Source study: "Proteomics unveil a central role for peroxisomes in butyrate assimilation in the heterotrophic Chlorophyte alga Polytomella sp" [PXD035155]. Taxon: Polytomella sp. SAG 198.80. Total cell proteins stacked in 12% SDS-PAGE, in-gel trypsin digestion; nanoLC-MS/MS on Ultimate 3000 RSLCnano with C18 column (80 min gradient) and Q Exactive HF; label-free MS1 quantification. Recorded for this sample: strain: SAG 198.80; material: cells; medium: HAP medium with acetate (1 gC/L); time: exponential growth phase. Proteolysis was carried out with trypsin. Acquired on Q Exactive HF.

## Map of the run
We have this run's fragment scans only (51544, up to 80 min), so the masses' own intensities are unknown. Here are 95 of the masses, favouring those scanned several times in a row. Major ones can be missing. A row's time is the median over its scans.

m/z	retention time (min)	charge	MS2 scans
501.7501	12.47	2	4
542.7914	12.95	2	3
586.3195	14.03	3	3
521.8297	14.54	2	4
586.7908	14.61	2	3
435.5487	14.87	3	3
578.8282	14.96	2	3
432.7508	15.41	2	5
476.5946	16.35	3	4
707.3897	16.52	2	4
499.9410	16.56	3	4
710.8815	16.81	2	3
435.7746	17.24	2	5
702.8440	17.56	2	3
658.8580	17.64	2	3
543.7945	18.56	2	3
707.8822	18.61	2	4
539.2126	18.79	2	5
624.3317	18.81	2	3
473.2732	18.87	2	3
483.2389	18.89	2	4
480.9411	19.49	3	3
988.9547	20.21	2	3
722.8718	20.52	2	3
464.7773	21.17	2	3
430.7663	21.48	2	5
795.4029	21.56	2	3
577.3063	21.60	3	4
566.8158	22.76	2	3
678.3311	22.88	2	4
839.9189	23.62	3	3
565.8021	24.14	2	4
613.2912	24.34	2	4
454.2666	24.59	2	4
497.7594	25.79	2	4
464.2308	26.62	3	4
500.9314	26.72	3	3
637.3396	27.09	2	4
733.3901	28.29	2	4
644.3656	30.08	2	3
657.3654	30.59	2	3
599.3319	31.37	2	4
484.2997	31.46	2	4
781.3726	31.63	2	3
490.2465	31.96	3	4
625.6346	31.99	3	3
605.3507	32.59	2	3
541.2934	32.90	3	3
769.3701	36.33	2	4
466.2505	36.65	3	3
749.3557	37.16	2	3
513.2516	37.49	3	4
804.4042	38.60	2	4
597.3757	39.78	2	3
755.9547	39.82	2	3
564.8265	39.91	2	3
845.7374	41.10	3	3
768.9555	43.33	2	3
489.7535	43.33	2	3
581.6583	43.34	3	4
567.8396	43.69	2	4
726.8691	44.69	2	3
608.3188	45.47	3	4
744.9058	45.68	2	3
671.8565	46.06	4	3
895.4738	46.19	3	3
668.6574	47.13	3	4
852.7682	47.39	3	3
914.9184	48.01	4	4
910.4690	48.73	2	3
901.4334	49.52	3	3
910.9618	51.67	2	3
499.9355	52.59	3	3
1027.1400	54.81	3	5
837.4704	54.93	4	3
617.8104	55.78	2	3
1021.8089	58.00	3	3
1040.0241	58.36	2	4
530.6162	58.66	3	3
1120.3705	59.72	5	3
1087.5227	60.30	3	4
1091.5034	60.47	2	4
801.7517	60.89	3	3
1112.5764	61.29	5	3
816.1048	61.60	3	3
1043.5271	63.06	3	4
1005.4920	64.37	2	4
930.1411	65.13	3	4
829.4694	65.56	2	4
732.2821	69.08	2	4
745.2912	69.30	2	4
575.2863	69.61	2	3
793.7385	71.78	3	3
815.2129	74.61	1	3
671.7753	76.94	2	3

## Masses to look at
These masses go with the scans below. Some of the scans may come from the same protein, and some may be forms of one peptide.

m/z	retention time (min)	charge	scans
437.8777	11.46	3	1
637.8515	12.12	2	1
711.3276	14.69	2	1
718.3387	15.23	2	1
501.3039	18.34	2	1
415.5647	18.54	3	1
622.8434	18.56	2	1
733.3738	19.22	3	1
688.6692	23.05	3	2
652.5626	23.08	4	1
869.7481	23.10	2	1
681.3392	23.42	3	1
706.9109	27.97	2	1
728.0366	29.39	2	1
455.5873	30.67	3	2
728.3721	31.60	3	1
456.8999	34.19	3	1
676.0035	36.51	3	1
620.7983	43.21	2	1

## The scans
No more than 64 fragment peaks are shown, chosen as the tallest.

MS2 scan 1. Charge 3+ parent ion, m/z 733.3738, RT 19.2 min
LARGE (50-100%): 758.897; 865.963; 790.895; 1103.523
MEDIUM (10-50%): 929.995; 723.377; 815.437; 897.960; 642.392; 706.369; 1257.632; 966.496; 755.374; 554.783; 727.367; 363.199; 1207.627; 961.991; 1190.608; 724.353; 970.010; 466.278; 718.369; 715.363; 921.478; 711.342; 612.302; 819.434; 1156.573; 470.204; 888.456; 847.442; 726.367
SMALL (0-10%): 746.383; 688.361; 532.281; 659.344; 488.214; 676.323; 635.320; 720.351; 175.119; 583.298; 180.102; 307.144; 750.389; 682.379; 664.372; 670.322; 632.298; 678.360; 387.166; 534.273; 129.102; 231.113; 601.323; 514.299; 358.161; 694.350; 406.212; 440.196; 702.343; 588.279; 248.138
Candidate peptides:
1) QFQTIAGLM[Oxidation]EGTARPDYKR | almost certain
Source protein: H(+)-exporting diphosphatase (PPAR00522_LOCUS9440, A0A6U0VPJ2, Polytomella parva)
Annotation: 175.119 = y1+, 466.278 = y3+, 678.360 = y5+, 532.281 = y9++, 670.322 = y11++, 755.374 = y13++, 790.895 = y14++, 847.442 = y15++, 897.960 = y16++, 961.991 = y17++, 746.383 = b7+, 888.456 = y7-NH3+, 723.377 = y13-CH4SO++, 758.897 = y14-CH4SO++, 815.437 = y15-CH4SO++, 865.963 = y16-CH4SO++, 929.995 = y17-CH4SO++, 387.166 = b3-NH3+, 488.214 = b4-NH3+, 248.138 = a2+, 727.367 = parent-H2O+++

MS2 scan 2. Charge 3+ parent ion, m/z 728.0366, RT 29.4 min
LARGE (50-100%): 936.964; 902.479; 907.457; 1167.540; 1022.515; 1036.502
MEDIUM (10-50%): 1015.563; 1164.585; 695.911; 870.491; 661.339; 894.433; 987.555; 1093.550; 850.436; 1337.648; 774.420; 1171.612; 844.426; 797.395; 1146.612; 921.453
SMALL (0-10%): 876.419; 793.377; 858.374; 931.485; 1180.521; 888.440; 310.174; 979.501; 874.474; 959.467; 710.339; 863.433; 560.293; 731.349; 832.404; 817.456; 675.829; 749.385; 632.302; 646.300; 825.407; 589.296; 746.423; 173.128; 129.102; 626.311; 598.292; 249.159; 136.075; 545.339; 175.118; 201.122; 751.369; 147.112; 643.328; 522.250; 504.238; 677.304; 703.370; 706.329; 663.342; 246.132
Candidate peptides:
1) RQFQTIAGLMEGTARPDYK | almost certain
Source protein: H(+)-exporting diphosphatase (PPAR00522_LOCUS9440, A0A6U0VPJ2, Polytomella parva)
Annotation: 147.112 = y1+, 310.174 = y2+, 522.250 = y4+, 749.385 = y6+, 850.436 = y7+, 907.457 = y8+, 1036.502 = y9+, 1167.540 = y10+, 1337.648 = y12+, 560.293 = b4+, 661.339 = b5+, 774.420 = b6+, 902.479 = b8+, 1015.563 = b9+, 1146.612 = b10+, 936.964 = b17++, 129.102 = y1-H2O+, 504.238 = y4-H2O+, 632.302 = y11-NH3++, 643.328 = b5-H2O+, 746.423 = a6+, 136.075 = immonium Y

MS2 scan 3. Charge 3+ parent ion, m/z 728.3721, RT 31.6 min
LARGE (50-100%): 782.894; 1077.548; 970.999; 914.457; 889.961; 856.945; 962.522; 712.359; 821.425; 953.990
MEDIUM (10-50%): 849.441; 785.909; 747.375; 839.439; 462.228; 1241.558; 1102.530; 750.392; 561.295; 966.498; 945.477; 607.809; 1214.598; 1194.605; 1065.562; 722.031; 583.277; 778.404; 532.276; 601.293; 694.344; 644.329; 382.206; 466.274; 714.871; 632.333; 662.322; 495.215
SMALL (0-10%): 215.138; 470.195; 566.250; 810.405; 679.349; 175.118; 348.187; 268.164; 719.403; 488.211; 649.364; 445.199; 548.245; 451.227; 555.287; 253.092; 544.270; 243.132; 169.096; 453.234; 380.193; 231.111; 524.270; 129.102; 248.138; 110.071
Candidate peptides:
1) QFQTIAGLMEGTARPDYKR selected as M+1 | almost certain
Source protein: H(+)-exporting diphosphatase (PPAR00522_LOCUS9440, A0A6U0VPJ2, Polytomella parva)
Annotation: 175.118 = y1+, 466.274 = y3+, 662.322 = y11++, 747.375 = y13++, 782.894 = y14++, 839.439 = y15++, 889.961 = y16++, 953.990 = y17++, 945.477 = y17-NH3++, 488.211 = b4-NH3+, 601.293 = b5-NH3+, 248.138 = a2+, 722.031 = parent-H2O+++

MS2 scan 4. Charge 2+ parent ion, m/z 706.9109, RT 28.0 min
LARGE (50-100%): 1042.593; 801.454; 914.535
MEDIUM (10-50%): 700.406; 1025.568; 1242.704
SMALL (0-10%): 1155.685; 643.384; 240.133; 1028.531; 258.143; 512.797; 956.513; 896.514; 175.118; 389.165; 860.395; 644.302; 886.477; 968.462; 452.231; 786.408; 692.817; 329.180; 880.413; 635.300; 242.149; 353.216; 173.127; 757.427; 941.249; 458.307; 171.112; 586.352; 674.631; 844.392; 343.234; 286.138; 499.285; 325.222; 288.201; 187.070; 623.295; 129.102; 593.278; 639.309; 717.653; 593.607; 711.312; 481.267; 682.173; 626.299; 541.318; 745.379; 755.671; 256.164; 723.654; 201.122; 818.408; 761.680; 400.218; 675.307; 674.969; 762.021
Candidate peptides:
1) VASIQLTGGQAVLR | almost certain
Source protein: H(+)-exporting diphosphatase (PPAR00522_LOCUS9440, A0A6U0VPJ2, Polytomella parva)
Annotation: 175.118 = y1+, 288.201 = y2+, 458.307 = y4+, 643.384 = y6+, 700.406 = y7+, 801.454 = y8+, 914.535 = y9+, 1042.593 = y10+, 1155.685 = y11+, 1242.704 = y12+, 171.112 = b2+, 258.143 = b3+, 499.285 = b5+, 1025.568 = y10-NH3+, 512.797 = y10-H2O++, 240.133 = b3-H2O+, 353.216 = b4-H2O+, 173.127 = SI-CO internal, 201.122 = SI internal, 242.149 = IQ internal, 329.180 = SIQ internal, 400.218 = ASIQ internal

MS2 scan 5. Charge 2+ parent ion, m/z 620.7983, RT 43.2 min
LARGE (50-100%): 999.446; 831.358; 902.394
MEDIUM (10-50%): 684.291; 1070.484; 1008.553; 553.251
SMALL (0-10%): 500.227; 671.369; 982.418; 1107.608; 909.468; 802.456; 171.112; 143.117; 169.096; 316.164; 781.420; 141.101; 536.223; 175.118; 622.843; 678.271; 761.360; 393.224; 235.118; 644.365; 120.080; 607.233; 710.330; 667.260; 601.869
Candidate peptides:
1) GIAPAFMC[Carbamidomethyl]AFR | almost certain
Source protein: H(+)-exporting diphosphatase (PPAR00522_LOCUS9440, A0A6U0VPJ2, Polytomella parva)
Annotation: 175.118 = y1+, 393.224 = y3+, 553.251 = y4+, 684.291 = y5+, 831.358 = y6+, 902.394 = y7+, 999.446 = y8+, 500.227 = y8++, 1070.484 = y9+, 171.112 = b2+, 536.223 = y4-NH3+, 667.260 = y5-NH3+, 982.418 = y8-NH3+, 143.117 = a2+, 141.101 = AP-CO internal, 169.096 = AP internal, 316.164 = PAF internal, 607.233 = PAFMC[Carbamidomethyl] internal, 678.271 = PAFMC[Carbamidomethyl]A internal, 120.080 = immonium F

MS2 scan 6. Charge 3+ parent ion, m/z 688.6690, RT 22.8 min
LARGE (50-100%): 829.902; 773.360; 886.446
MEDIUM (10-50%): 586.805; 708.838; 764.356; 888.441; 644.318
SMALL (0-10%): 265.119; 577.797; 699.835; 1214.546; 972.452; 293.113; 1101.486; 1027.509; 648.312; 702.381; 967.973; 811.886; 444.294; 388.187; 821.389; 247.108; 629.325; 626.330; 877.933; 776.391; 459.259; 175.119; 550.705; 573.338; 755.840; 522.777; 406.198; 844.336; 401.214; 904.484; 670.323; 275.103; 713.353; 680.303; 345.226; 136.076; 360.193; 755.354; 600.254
Candidate peptides:
1) EYLLEEDQRGEEEVVAR | almost certain
Source protein: H(+)-exporting diphosphatase (PPAR00522_LOCUS9440, A0A6U0VPJ2, Polytomella parva)
Annotation: 175.119 = y1+, 345.226 = y3+, 444.294 = y4+, 573.338 = y5+, 702.381 = y6+, 888.441 = y8+, 522.777 = y9++, 586.805 = y10++, 644.318 = y11++, 708.838 = y12++, 773.360 = y13++, 829.902 = y14++, 886.446 = y15++, 967.973 = y16++, 293.113 = b2+, 406.198 = b3+, 1027.509 = y9-NH3+, 577.797 = y10-H2O++, 699.835 = y12-H2O++, 764.356 = y13-H2O++, 821.389 = y14-NH3++, 877.933 = y15-NH3++, 275.103 = b2-H2O+, 388.187 = b3-H2O+, 265.119 = a2+, 136.076 = immonium Y

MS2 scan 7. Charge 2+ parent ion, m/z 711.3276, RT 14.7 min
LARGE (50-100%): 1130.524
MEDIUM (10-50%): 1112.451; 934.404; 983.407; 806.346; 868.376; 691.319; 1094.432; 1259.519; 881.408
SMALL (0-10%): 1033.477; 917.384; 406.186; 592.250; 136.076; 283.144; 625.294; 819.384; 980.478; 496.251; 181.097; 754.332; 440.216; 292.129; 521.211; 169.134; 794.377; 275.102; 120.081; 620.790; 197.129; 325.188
Candidate peptides:
1) YQPVQDVADAC[Carbamidomethyl]R | almost certain
Source protein: H(+)-exporting diphosphatase (PPAR00522_LOCUS9440, A0A6U0VPJ2, Polytomella parva)
Annotation: 406.186 = y3+, 521.211 = y4+, 592.250 = y5+, 691.319 = y6+, 806.346 = y7+, 934.404 = y8+, 1033.477 = y9+, 1130.524 = y10+, 292.129 = b2+, 917.384 = y8-NH3+, 620.790 = y11-H2O++, 275.102 = b2-NH3+, 169.134 = PV-CO internal, 197.129 = PV internal, 325.188 = QPV internal, 440.216 = PVQD internal, 136.076 = immonium Y

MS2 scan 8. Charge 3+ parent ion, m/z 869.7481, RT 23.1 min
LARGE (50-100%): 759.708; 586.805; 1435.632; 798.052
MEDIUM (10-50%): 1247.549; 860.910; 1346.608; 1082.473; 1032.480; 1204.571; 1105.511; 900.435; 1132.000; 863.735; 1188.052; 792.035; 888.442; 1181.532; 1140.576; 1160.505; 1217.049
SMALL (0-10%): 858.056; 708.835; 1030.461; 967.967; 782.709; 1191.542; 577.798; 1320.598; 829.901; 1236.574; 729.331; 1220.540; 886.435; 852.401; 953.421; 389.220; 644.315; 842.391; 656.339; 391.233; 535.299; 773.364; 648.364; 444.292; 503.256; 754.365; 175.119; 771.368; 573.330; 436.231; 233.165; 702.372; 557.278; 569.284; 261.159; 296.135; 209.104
Against scan 6, the neutral mass is about 543.24 Da heavier. The peaks in common include that scan's y8+, y10++, y11++, y12++, y13++, y14++, y15++ and y16++.
Candidate peptides:
1) SQN[Deamidated]GREYLLEEDQRGEEEVVAR | highly likely
Source protein: H(+)-exporting diphosphatase (PPAR00522_LOCUS9440, A0A6U0VPJ2, Polytomella parva)
Annotation: 175.119 = y1+, 444.292 = y4+, 573.330 = y5+, 702.372 = y6+, 888.442 = y8+, 586.805 = y10++, 644.315 = y11++, 708.835 = y12++, 773.364 = y13++, 829.901 = y14++, 886.435 = y15++, 967.967 = y16++, 1032.480 = y17++, 759.708 = y19+++, 1191.542 = b10+, 1320.598 = b11+, 1435.632 = b12+, 953.421 = b16++, 1082.473 = b18++, 1132.000 = b19++, 1181.532 = b20++, 1217.049 = b21++, 577.798 = y10-H2O++, 1188.052 = y20-NH3++, 863.735 = parent-H2O+++

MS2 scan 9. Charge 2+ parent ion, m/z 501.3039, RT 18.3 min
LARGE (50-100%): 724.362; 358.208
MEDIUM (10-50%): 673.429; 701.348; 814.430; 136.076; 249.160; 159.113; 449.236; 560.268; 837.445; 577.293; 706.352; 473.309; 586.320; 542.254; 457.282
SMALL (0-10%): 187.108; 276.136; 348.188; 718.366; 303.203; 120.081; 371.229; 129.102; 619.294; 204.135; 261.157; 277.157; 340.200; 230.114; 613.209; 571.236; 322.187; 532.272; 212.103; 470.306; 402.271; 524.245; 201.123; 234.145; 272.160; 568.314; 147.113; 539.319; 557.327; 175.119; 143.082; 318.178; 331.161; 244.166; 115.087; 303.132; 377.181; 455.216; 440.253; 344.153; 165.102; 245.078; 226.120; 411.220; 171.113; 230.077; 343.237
Candidate peptides:
1) AASVSIAVVGK | highly likely
Source protein: Uncharacterized protein (PPAR00522_LOCUS9227, A0A7S0YF17, Polytomella parva)
Annotation: 147.113 = y1+, 204.135 = y2+, 303.203 = y3+, 402.271 = y4+, 473.309 = y5+, 673.429 = y7+, 143.082 = b2+, 230.114 = b3+, 129.102 = y1-H2O+, 187.108 = y2-NH3+, 212.103 = b3-H2O+, 115.087 = a2+

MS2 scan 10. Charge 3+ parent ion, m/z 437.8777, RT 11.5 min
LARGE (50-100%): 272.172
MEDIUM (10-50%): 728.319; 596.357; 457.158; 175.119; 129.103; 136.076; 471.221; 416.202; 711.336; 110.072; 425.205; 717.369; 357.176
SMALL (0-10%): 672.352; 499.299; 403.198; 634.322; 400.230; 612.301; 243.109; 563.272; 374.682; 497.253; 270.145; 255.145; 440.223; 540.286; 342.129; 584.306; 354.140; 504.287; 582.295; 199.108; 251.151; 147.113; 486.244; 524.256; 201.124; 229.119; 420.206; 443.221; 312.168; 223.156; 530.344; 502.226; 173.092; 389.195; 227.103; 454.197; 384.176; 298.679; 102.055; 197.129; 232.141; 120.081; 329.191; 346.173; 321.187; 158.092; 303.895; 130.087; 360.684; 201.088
Candidate peptides:
1) VEQNIPEDDPR | almost certain
Source protein: H(+)-exporting diphosphatase (PPAR00522_LOCUS9440, A0A6U0VPJ2, Polytomella parva)
Annotation: 175.119 = y1+, 272.172 = y2+, 502.226 = y4+, 728.319 = y6+, 229.119 = b2+, 357.176 = b3+, 471.221 = b4+, 584.306 = b5+, 158.092 = y1-NH3+, 255.145 = y2-NH3+, 454.197 = b4-NH3+, 201.124 = a2+, 342.129 = PED internal, 457.158 = PEDD internal, 102.055 = immonium E

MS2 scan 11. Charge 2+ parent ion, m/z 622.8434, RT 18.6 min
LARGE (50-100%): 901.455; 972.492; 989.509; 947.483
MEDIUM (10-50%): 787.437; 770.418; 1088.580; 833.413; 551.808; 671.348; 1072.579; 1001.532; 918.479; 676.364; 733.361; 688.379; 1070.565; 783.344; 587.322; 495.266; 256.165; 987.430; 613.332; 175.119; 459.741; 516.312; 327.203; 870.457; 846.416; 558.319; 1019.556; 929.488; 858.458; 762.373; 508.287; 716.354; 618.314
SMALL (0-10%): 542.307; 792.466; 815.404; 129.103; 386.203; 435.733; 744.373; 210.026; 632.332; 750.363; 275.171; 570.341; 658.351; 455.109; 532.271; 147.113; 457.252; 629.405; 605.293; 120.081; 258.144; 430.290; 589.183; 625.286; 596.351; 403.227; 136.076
Candidate peptides:
1) AALAMVEEVRR | almost certain
Source protein: H(+)-exporting diphosphatase (PPAR00522_LOCUS9440, A0A6U0VPJ2, Polytomella parva)
Annotation: 175.119 = y1+, 430.290 = y3+, 688.379 = y5+, 787.437 = y6+, 918.479 = y7+, 459.741 = y7++, 989.509 = y8+, 495.266 = y8++, 551.808 = y9++, 587.322 = y10++, 256.165 = b3+, 327.203 = b4+, 815.404 = b8+, 1070.565 = b10+, 542.307 = y4-NH3+, 671.348 = y5-NH3+, 770.418 = y6-NH3+, 901.455 = y7-NH3+, 972.492 = y8-NH3+

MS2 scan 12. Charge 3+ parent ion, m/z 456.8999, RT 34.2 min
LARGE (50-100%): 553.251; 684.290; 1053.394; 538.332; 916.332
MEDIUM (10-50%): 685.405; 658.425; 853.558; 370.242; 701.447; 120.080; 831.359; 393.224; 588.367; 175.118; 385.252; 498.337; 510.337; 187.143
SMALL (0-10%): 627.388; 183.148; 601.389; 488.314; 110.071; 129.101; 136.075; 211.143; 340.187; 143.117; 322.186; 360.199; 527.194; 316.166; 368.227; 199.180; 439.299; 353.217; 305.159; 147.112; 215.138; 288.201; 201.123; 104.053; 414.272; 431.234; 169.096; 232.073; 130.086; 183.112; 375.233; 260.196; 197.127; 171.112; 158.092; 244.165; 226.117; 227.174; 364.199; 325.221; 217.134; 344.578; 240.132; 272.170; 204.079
Against scan 5, the neutral mass is about 128.10 Da heavier. The peaks in common include scan 5's y1+, y3+, y4+, y5+ and y6+.
Candidate peptides:
1) KGIAPAFMC[Carbamidomethyl]AFR | almost certain
Source protein: H(+)-exporting diphosphatase (PPAR00522_LOCUS9440, A0A6U0VPJ2, Polytomella parva)
Annotation: 175.118 = y1+, 322.186 = y2+, 393.224 = y3+, 553.251 = y4+, 684.290 = y5+, 831.359 = y6+, 370.242 = b4+, 538.332 = b6+, 685.405 = b7+, 158.092 = y1-NH3+, 305.159 = y2-NH3+, 169.096 = b2-NH3+, 353.217 = b4-NH3+, 510.337 = a6+, 143.117 = GI-CO internal, 171.112 = GI internal, 204.079 = C[Carbamidomethyl]A-CO internal, 232.073 = C[Carbamidomethyl]A internal, 240.132 = APA internal, 316.166 = PAF internal, 104.053 = immonium M, 120.080 = immonium F

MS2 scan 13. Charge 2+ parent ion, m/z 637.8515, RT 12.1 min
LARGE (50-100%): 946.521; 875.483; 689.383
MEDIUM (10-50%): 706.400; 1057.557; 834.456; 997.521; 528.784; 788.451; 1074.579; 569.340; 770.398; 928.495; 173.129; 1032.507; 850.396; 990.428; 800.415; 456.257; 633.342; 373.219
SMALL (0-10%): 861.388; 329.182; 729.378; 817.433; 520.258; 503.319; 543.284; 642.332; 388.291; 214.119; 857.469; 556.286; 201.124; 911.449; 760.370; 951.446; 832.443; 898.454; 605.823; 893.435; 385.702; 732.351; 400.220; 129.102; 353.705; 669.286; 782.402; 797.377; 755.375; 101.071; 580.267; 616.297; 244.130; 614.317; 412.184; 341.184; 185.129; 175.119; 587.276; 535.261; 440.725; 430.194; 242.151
Candidate peptides:
1) SLQASVGEDKLK | almost certain
Source protein: Uncharacterized protein (PPAR00522_LOCUS9227, A0A7S0YF17, Polytomella parva)
Annotation: 388.291 = y3+, 503.319 = y4+, 689.383 = y6+, 788.451 = y7+, 875.483 = y8+, 946.521 = y9+, 1074.579 = y10+, 201.124 = b2+, 329.182 = b3+, 400.220 = b4+, 129.102 = y1-H2O+, 857.469 = y8-H2O+, 1057.557 = y10-NH3+, 528.784 = y10-H2O++, 556.286 = b11-NH3++, 173.129 = a2+, 242.151 = LQ internal, 244.130 = DK internal, 430.194 = GEDK internal, 101.071 = immonium Q

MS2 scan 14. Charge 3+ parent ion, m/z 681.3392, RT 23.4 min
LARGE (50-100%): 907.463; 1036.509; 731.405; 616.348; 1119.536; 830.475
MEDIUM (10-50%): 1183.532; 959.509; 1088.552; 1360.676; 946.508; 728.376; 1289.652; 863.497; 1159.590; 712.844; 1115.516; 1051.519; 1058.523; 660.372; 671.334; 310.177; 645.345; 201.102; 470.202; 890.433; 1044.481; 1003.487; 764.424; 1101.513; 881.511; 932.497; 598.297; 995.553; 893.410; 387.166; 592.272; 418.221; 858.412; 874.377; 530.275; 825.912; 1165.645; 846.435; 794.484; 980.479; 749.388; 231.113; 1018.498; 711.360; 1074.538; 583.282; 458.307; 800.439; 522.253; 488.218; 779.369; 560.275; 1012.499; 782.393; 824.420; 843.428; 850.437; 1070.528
Relative to scan 1, the neutral mass is about 156.10 Da lighter. Moved by the same mass, divided by the ion's charge: that scan's y3+ to 310.177 (y2+ here), y5+ to 522.253 (y4+ here), y11++ to 592.272 (y10++ here), y14++ to 712.844 (y13++ here).
Candidate peptides:
1) QFQTIAGLM[Oxidation]EGTARPDYK | highly likely
Source protein: H(+)-exporting diphosphatase (PPAR00522_LOCUS9440, A0A6U0VPJ2, Polytomella parva)
Annotation: 310.177 = y2+, 522.253 = y4+, 749.388 = y6+, 850.437 = y7+, 907.463 = y8+, 1036.509 = y9+, 1183.532 = y10+, 592.272 = y10++, 712.844 = y13++, 890.433 = y8-NH3+, 1018.498 = y9-H2O+, 1119.536 = y10-CH4SO+, 560.275 = y10-CH4SO++, 1360.676 = y13-CH4SO+, 387.166 = b3-NH3+, 488.218 = b4-NH3+, 728.376 = b7-H2O+, 858.412 = b16-NH3++

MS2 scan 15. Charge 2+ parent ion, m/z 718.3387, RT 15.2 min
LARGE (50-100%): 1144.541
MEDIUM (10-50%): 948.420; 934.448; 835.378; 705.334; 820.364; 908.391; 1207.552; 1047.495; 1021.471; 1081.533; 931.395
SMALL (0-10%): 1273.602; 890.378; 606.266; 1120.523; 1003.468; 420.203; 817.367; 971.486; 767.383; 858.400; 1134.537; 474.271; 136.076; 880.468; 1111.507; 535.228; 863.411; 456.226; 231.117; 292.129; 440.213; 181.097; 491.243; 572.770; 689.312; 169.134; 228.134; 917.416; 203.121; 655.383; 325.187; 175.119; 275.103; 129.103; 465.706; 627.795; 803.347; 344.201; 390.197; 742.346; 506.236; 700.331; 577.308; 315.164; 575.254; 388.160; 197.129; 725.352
Relative to scan 7, this peptide measures about 14.02 Da heavier. Recurring here: scan 7's b2+. Moved by the same mass: that scan's y3+ to 420.203, y4+ to 535.228, y5+ to 606.266, y6+ to 705.334, y7+ to 820.364.
Candidate peptides:
1) YQPVQDVADAC[Propionamide]R | more likely than not
Source protein: H(+)-exporting diphosphatase (PPAR00522_LOCUS9440, A0A6U0VPJ2, Polytomella parva), if the peptide is right
Annotation: 175.119 = y1+, 420.203 = y3+, 535.228 = y4+, 606.266 = y5+, 705.334 = y6+, 820.364 = y7+, 948.420 = y8+, 1047.495 = y9+, 1144.541 = y10+, 572.770 = y10++, 292.129 = b2+, 931.395 = y8-NH3+, 465.706 = y8-H2O++, 627.795 = y11-H2O++, 275.103 = b2-NH3+, 169.134 = PV-CO internal, 197.129 = PV internal, 228.134 = VQ internal, 325.187 = QPV internal, 440.213 = PVQD internal, 136.076 = immonium Y

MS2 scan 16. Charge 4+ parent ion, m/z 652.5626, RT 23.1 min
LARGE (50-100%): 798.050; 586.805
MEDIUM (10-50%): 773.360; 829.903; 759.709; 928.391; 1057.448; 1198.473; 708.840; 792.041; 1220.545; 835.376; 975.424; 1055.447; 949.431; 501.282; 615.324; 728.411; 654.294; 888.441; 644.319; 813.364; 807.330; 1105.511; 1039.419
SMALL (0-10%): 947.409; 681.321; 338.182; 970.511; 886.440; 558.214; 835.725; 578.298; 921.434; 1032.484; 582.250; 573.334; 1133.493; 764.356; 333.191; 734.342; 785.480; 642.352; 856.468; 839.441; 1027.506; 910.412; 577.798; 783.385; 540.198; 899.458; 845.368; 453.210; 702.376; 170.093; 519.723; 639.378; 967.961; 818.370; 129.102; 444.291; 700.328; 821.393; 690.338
The same neutral mass as scan 8, at another charge and at about the same time. Shared peaks include scan 8's y10++, y11++, y12++, y13++, y14++, y15++, y17++ and y19+++.
Candidate peptides:
1) SQN[Deamidated]GREYLLEEDQRGEEEVVAR | about even
2) SQNGREYLLEEDQRGEEEVVAR selected as M+1 | less likely
3) SQ[Deamidated]NGREYLLEEDQRGEEEVVAR | less likely
The extra dalton could be deamidation or an isotope peak.
Source protein: H(+)-exporting diphosphatase (PPAR00522_LOCUS9440, A0A6U0VPJ2, Polytomella parva)
Annotation under the best match: 444.291 = y4+, 573.334 = y5+, 702.376 = y6+, 888.441 = y8+, 586.805 = y10++, 644.319 = y11++, 708.840 = y12++, 773.360 = y13++, 829.903 = y14++, 886.440 = y15++, 1032.484 = y17++, 759.709 = y19+++, 798.050 = y20+++, 949.431 = b8+, 1027.506 = y9-NH3+, 577.798 = y10-H2O++, 578.298 = y10-NH3++, 700.328 = y12-NH3++, 764.356 = y13-H2O++, 821.393 = y14-NH3++

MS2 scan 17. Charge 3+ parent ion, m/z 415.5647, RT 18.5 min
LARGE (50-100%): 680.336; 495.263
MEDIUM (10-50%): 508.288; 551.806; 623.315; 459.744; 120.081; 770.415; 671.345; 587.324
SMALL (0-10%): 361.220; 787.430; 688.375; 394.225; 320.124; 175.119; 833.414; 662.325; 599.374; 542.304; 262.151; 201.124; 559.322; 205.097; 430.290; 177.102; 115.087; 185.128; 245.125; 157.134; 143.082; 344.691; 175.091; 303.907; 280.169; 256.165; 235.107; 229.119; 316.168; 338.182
Same neutral mass as scan 11, at another charge and at about the same time. Recurring here: that scan's b3+, y1+, y3+, y5+, y7++, y8++, y9++ and y10++.
Candidate peptides:
1) AALAMVEEVRR | almost certain
Source protein: H(+)-exporting diphosphatase (PPAR00522_LOCUS9440, A0A6U0VPJ2, Polytomella parva)
Annotation: 175.119 = y1+, 430.290 = y3+, 280.169 = y4++, 688.375 = y5+, 344.691 = y5++, 394.225 = y6++, 459.744 = y7++, 495.263 = y8++, 551.806 = y9++, 587.324 = y10++, 143.082 = b2+, 256.165 = b3+, 542.304 = y4-NH3+, 671.345 = y5-NH3+, 770.415 = y6-NH3+, 115.087 = a2+, 157.134 = AL-CO internal, 185.128 = AL internal, 201.124 = VE-CO internal, 229.119 = VE internal, 316.168 = LAM internal
Likely also present: FGDFVSR (2+), giving 205.097 = b2+, 262.151 = y2+, 320.124 = b3+, 361.220 = y3+, 508.288 = y4+, 623.315 = y5+, 680.336 = y6+

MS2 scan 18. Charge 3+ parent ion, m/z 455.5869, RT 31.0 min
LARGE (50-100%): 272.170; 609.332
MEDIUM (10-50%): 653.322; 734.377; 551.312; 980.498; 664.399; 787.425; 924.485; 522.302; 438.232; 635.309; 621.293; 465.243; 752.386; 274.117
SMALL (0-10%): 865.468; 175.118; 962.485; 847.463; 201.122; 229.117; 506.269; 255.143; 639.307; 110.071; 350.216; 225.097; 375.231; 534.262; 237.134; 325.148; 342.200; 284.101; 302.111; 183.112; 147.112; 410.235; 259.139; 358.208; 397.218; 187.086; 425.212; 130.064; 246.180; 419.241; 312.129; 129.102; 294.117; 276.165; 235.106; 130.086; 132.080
Candidate peptides:
1) IDLVHSSILDPR | almost certain
Source protein: H(+)-exporting diphosphatase (PPAR00522_LOCUS9440, A0A6U0VPJ2, Polytomella parva)
Annotation: 175.118 = y1+, 272.170 = y2+, 787.425 = y7+, 924.485 = y8+, 229.117 = b2+, 342.200 = b3+, 752.386 = b7+, 865.468 = b8+, 255.143 = y2-NH3+, 734.377 = b7-H2O+, 847.463 = b8-H2O+, 201.122 = a2+, 225.097 = HS internal, 237.134 = VH internal, 294.117 = HSS-H2O internal, 312.129 = HSS internal, 350.216 = LVH internal, 425.212 = HSSI internal, 465.243 = DLVH internal, 110.071 = immonium H

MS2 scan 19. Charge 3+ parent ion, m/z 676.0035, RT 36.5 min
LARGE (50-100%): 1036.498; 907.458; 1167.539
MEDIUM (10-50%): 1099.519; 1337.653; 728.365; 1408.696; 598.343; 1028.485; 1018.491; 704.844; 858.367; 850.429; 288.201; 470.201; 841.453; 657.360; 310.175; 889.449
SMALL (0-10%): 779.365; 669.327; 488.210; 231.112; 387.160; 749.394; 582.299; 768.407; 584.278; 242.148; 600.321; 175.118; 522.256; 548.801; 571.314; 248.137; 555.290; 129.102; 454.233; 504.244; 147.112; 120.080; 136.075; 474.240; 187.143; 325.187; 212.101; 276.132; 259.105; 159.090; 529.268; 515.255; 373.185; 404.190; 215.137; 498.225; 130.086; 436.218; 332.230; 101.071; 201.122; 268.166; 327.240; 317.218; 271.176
Against scan 14, the neutral mass is about 16.01 Da lighter. Shared peaks include scan 14's y2+, y4+, y6+, y7+, y8+ and y9+. Shifted by that mass, divided by the ion's charge: scan 14's y10+ to 1167.539, y10++ to 584.278, y13++ to 704.844.
Candidate peptides:
1) QFQTIAGLMEGTARPDYK | almost certain
Source protein: H(+)-exporting diphosphatase (PPAR00522_LOCUS9440, A0A6U0VPJ2, Polytomella parva)
Annotation: 147.112 = y1+, 310.175 = y2+, 522.256 = y4+, 749.394 = y6+, 850.429 = y7+, 907.458 = y8+, 454.233 = y8++, 1036.498 = y9+, 1167.539 = y10+, 584.278 = y10++, 1337.653 = y12+, 669.327 = y12++, 1408.696 = y13+, 704.844 = y13++, 276.132 = b2+, 404.190 = b3+, 129.102 = y1-H2O+, 130.086 = y1-NH3+, 504.244 = y4-H2O+, 889.449 = y8-H2O+, 1018.491 = y9-H2O+, 259.105 = b2-NH3+, 387.160 = b3-NH3+, 488.210 = b4-NH3+, 728.365 = b7-H2O+, 841.453 = b8-H2O+, 101.071 = a1+, 248.137 = a2+, 187.143 = TI-CO internal, 215.137 = TI internal, 242.148 = IAG internal, 373.185 = AGLM internal, 120.080 = immonium F, 136.075 = immonium Y

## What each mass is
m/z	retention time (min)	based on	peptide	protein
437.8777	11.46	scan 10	VEQNIPEDDPR	H(+)-exporting diphosphatase (A0A6U0VPJ2)
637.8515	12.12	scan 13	SLQASVGEDKLK	Uncharacterized protein (A0A7S0YF17)
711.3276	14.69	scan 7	YQPVQDVADAC[Carbamidomethyl]R	H(+)-exporting diphosphatase (A0A6U0VPJ2)
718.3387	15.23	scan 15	YQPVQDVADAC[Propionamide]R (uncertain)	H(+)-exporting diphosphatase (A0A6U0VPJ2), if the peptide is right
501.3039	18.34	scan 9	AASVSIAVVGK	Uncharacterized protein (A0A7S0YF17)
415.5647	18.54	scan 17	AALAMVEEVRR	H(+)-exporting diphosphatase (A0A6U0VPJ2)
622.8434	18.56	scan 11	AALAMVEEVRR	H(+)-exporting diphosphatase (A0A6U0VPJ2)
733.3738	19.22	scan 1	QFQTIAGLM[Oxidation]EGTARPDYKR	H(+)-exporting diphosphatase (A0A6U0VPJ2)
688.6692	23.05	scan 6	EYLLEEDQRGEEEVVAR	H(+)-exporting diphosphatase (A0A6U0VPJ2)
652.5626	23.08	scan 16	SQN[Deamidated]GREYLLEEDQRGEEEVVAR (uncertain)	H(+)-exporting diphosphatase (A0A6U0VPJ2)
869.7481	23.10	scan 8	SQN[Deamidated]GREYLLEEDQRGEEEVVAR	H(+)-exporting diphosphatase (A0A6U0VPJ2)
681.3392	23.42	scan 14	QFQTIAGLM[Oxidation]EGTARPDYK	H(+)-exporting diphosphatase (A0A6U0VPJ2)
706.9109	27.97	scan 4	VASIQLTGGQAVLR	H(+)-exporting diphosphatase (A0A6U0VPJ2)
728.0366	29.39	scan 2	RQFQTIAGLMEGTARPDYK	H(+)-exporting diphosphatase (A0A6U0VPJ2)
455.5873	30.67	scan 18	IDLVHSSILDPR	H(+)-exporting diphosphatase (A0A6U0VPJ2)
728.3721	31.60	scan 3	QFQTIAGLMEGTARPDYKR selected as M+1	H(+)-exporting diphosphatase (A0A6U0VPJ2)
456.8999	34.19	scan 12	KGIAPAFMC[Carbamidomethyl]AFR	H(+)-exporting diphosphatase (A0A6U0VPJ2)
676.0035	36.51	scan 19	QFQTIAGLMEGTARPDYK	H(+)-exporting diphosphatase (A0A6U0VPJ2)
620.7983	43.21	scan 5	GIAPAFMC[Carbamidomethyl]AFR	H(+)-exporting diphosphatase (A0A6U0VPJ2)

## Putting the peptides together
- Scans 1, 2, 3, 4, 5, 6, 7, 8, 10, 11, 12, 14, 16, 17, 18 and 19: 12 peptides of H(+)-exporting diphosphatase (PPAR00522_LOCUS9440, A0A6U0VPJ2, Polytomella parva). These scans cover residues 49-84, 178-189, 263-273, 435-446, 570-581 and 607-636 of its 779 residues. Scan 15 may belong here too.
- Scans 9 and 13: 2 peptides of Uncharacterized protein (PPAR00522_LOCUS9227, A0A7S0YF17, Polytomella parva). These scans cover residues 66-88 of its 115 residues.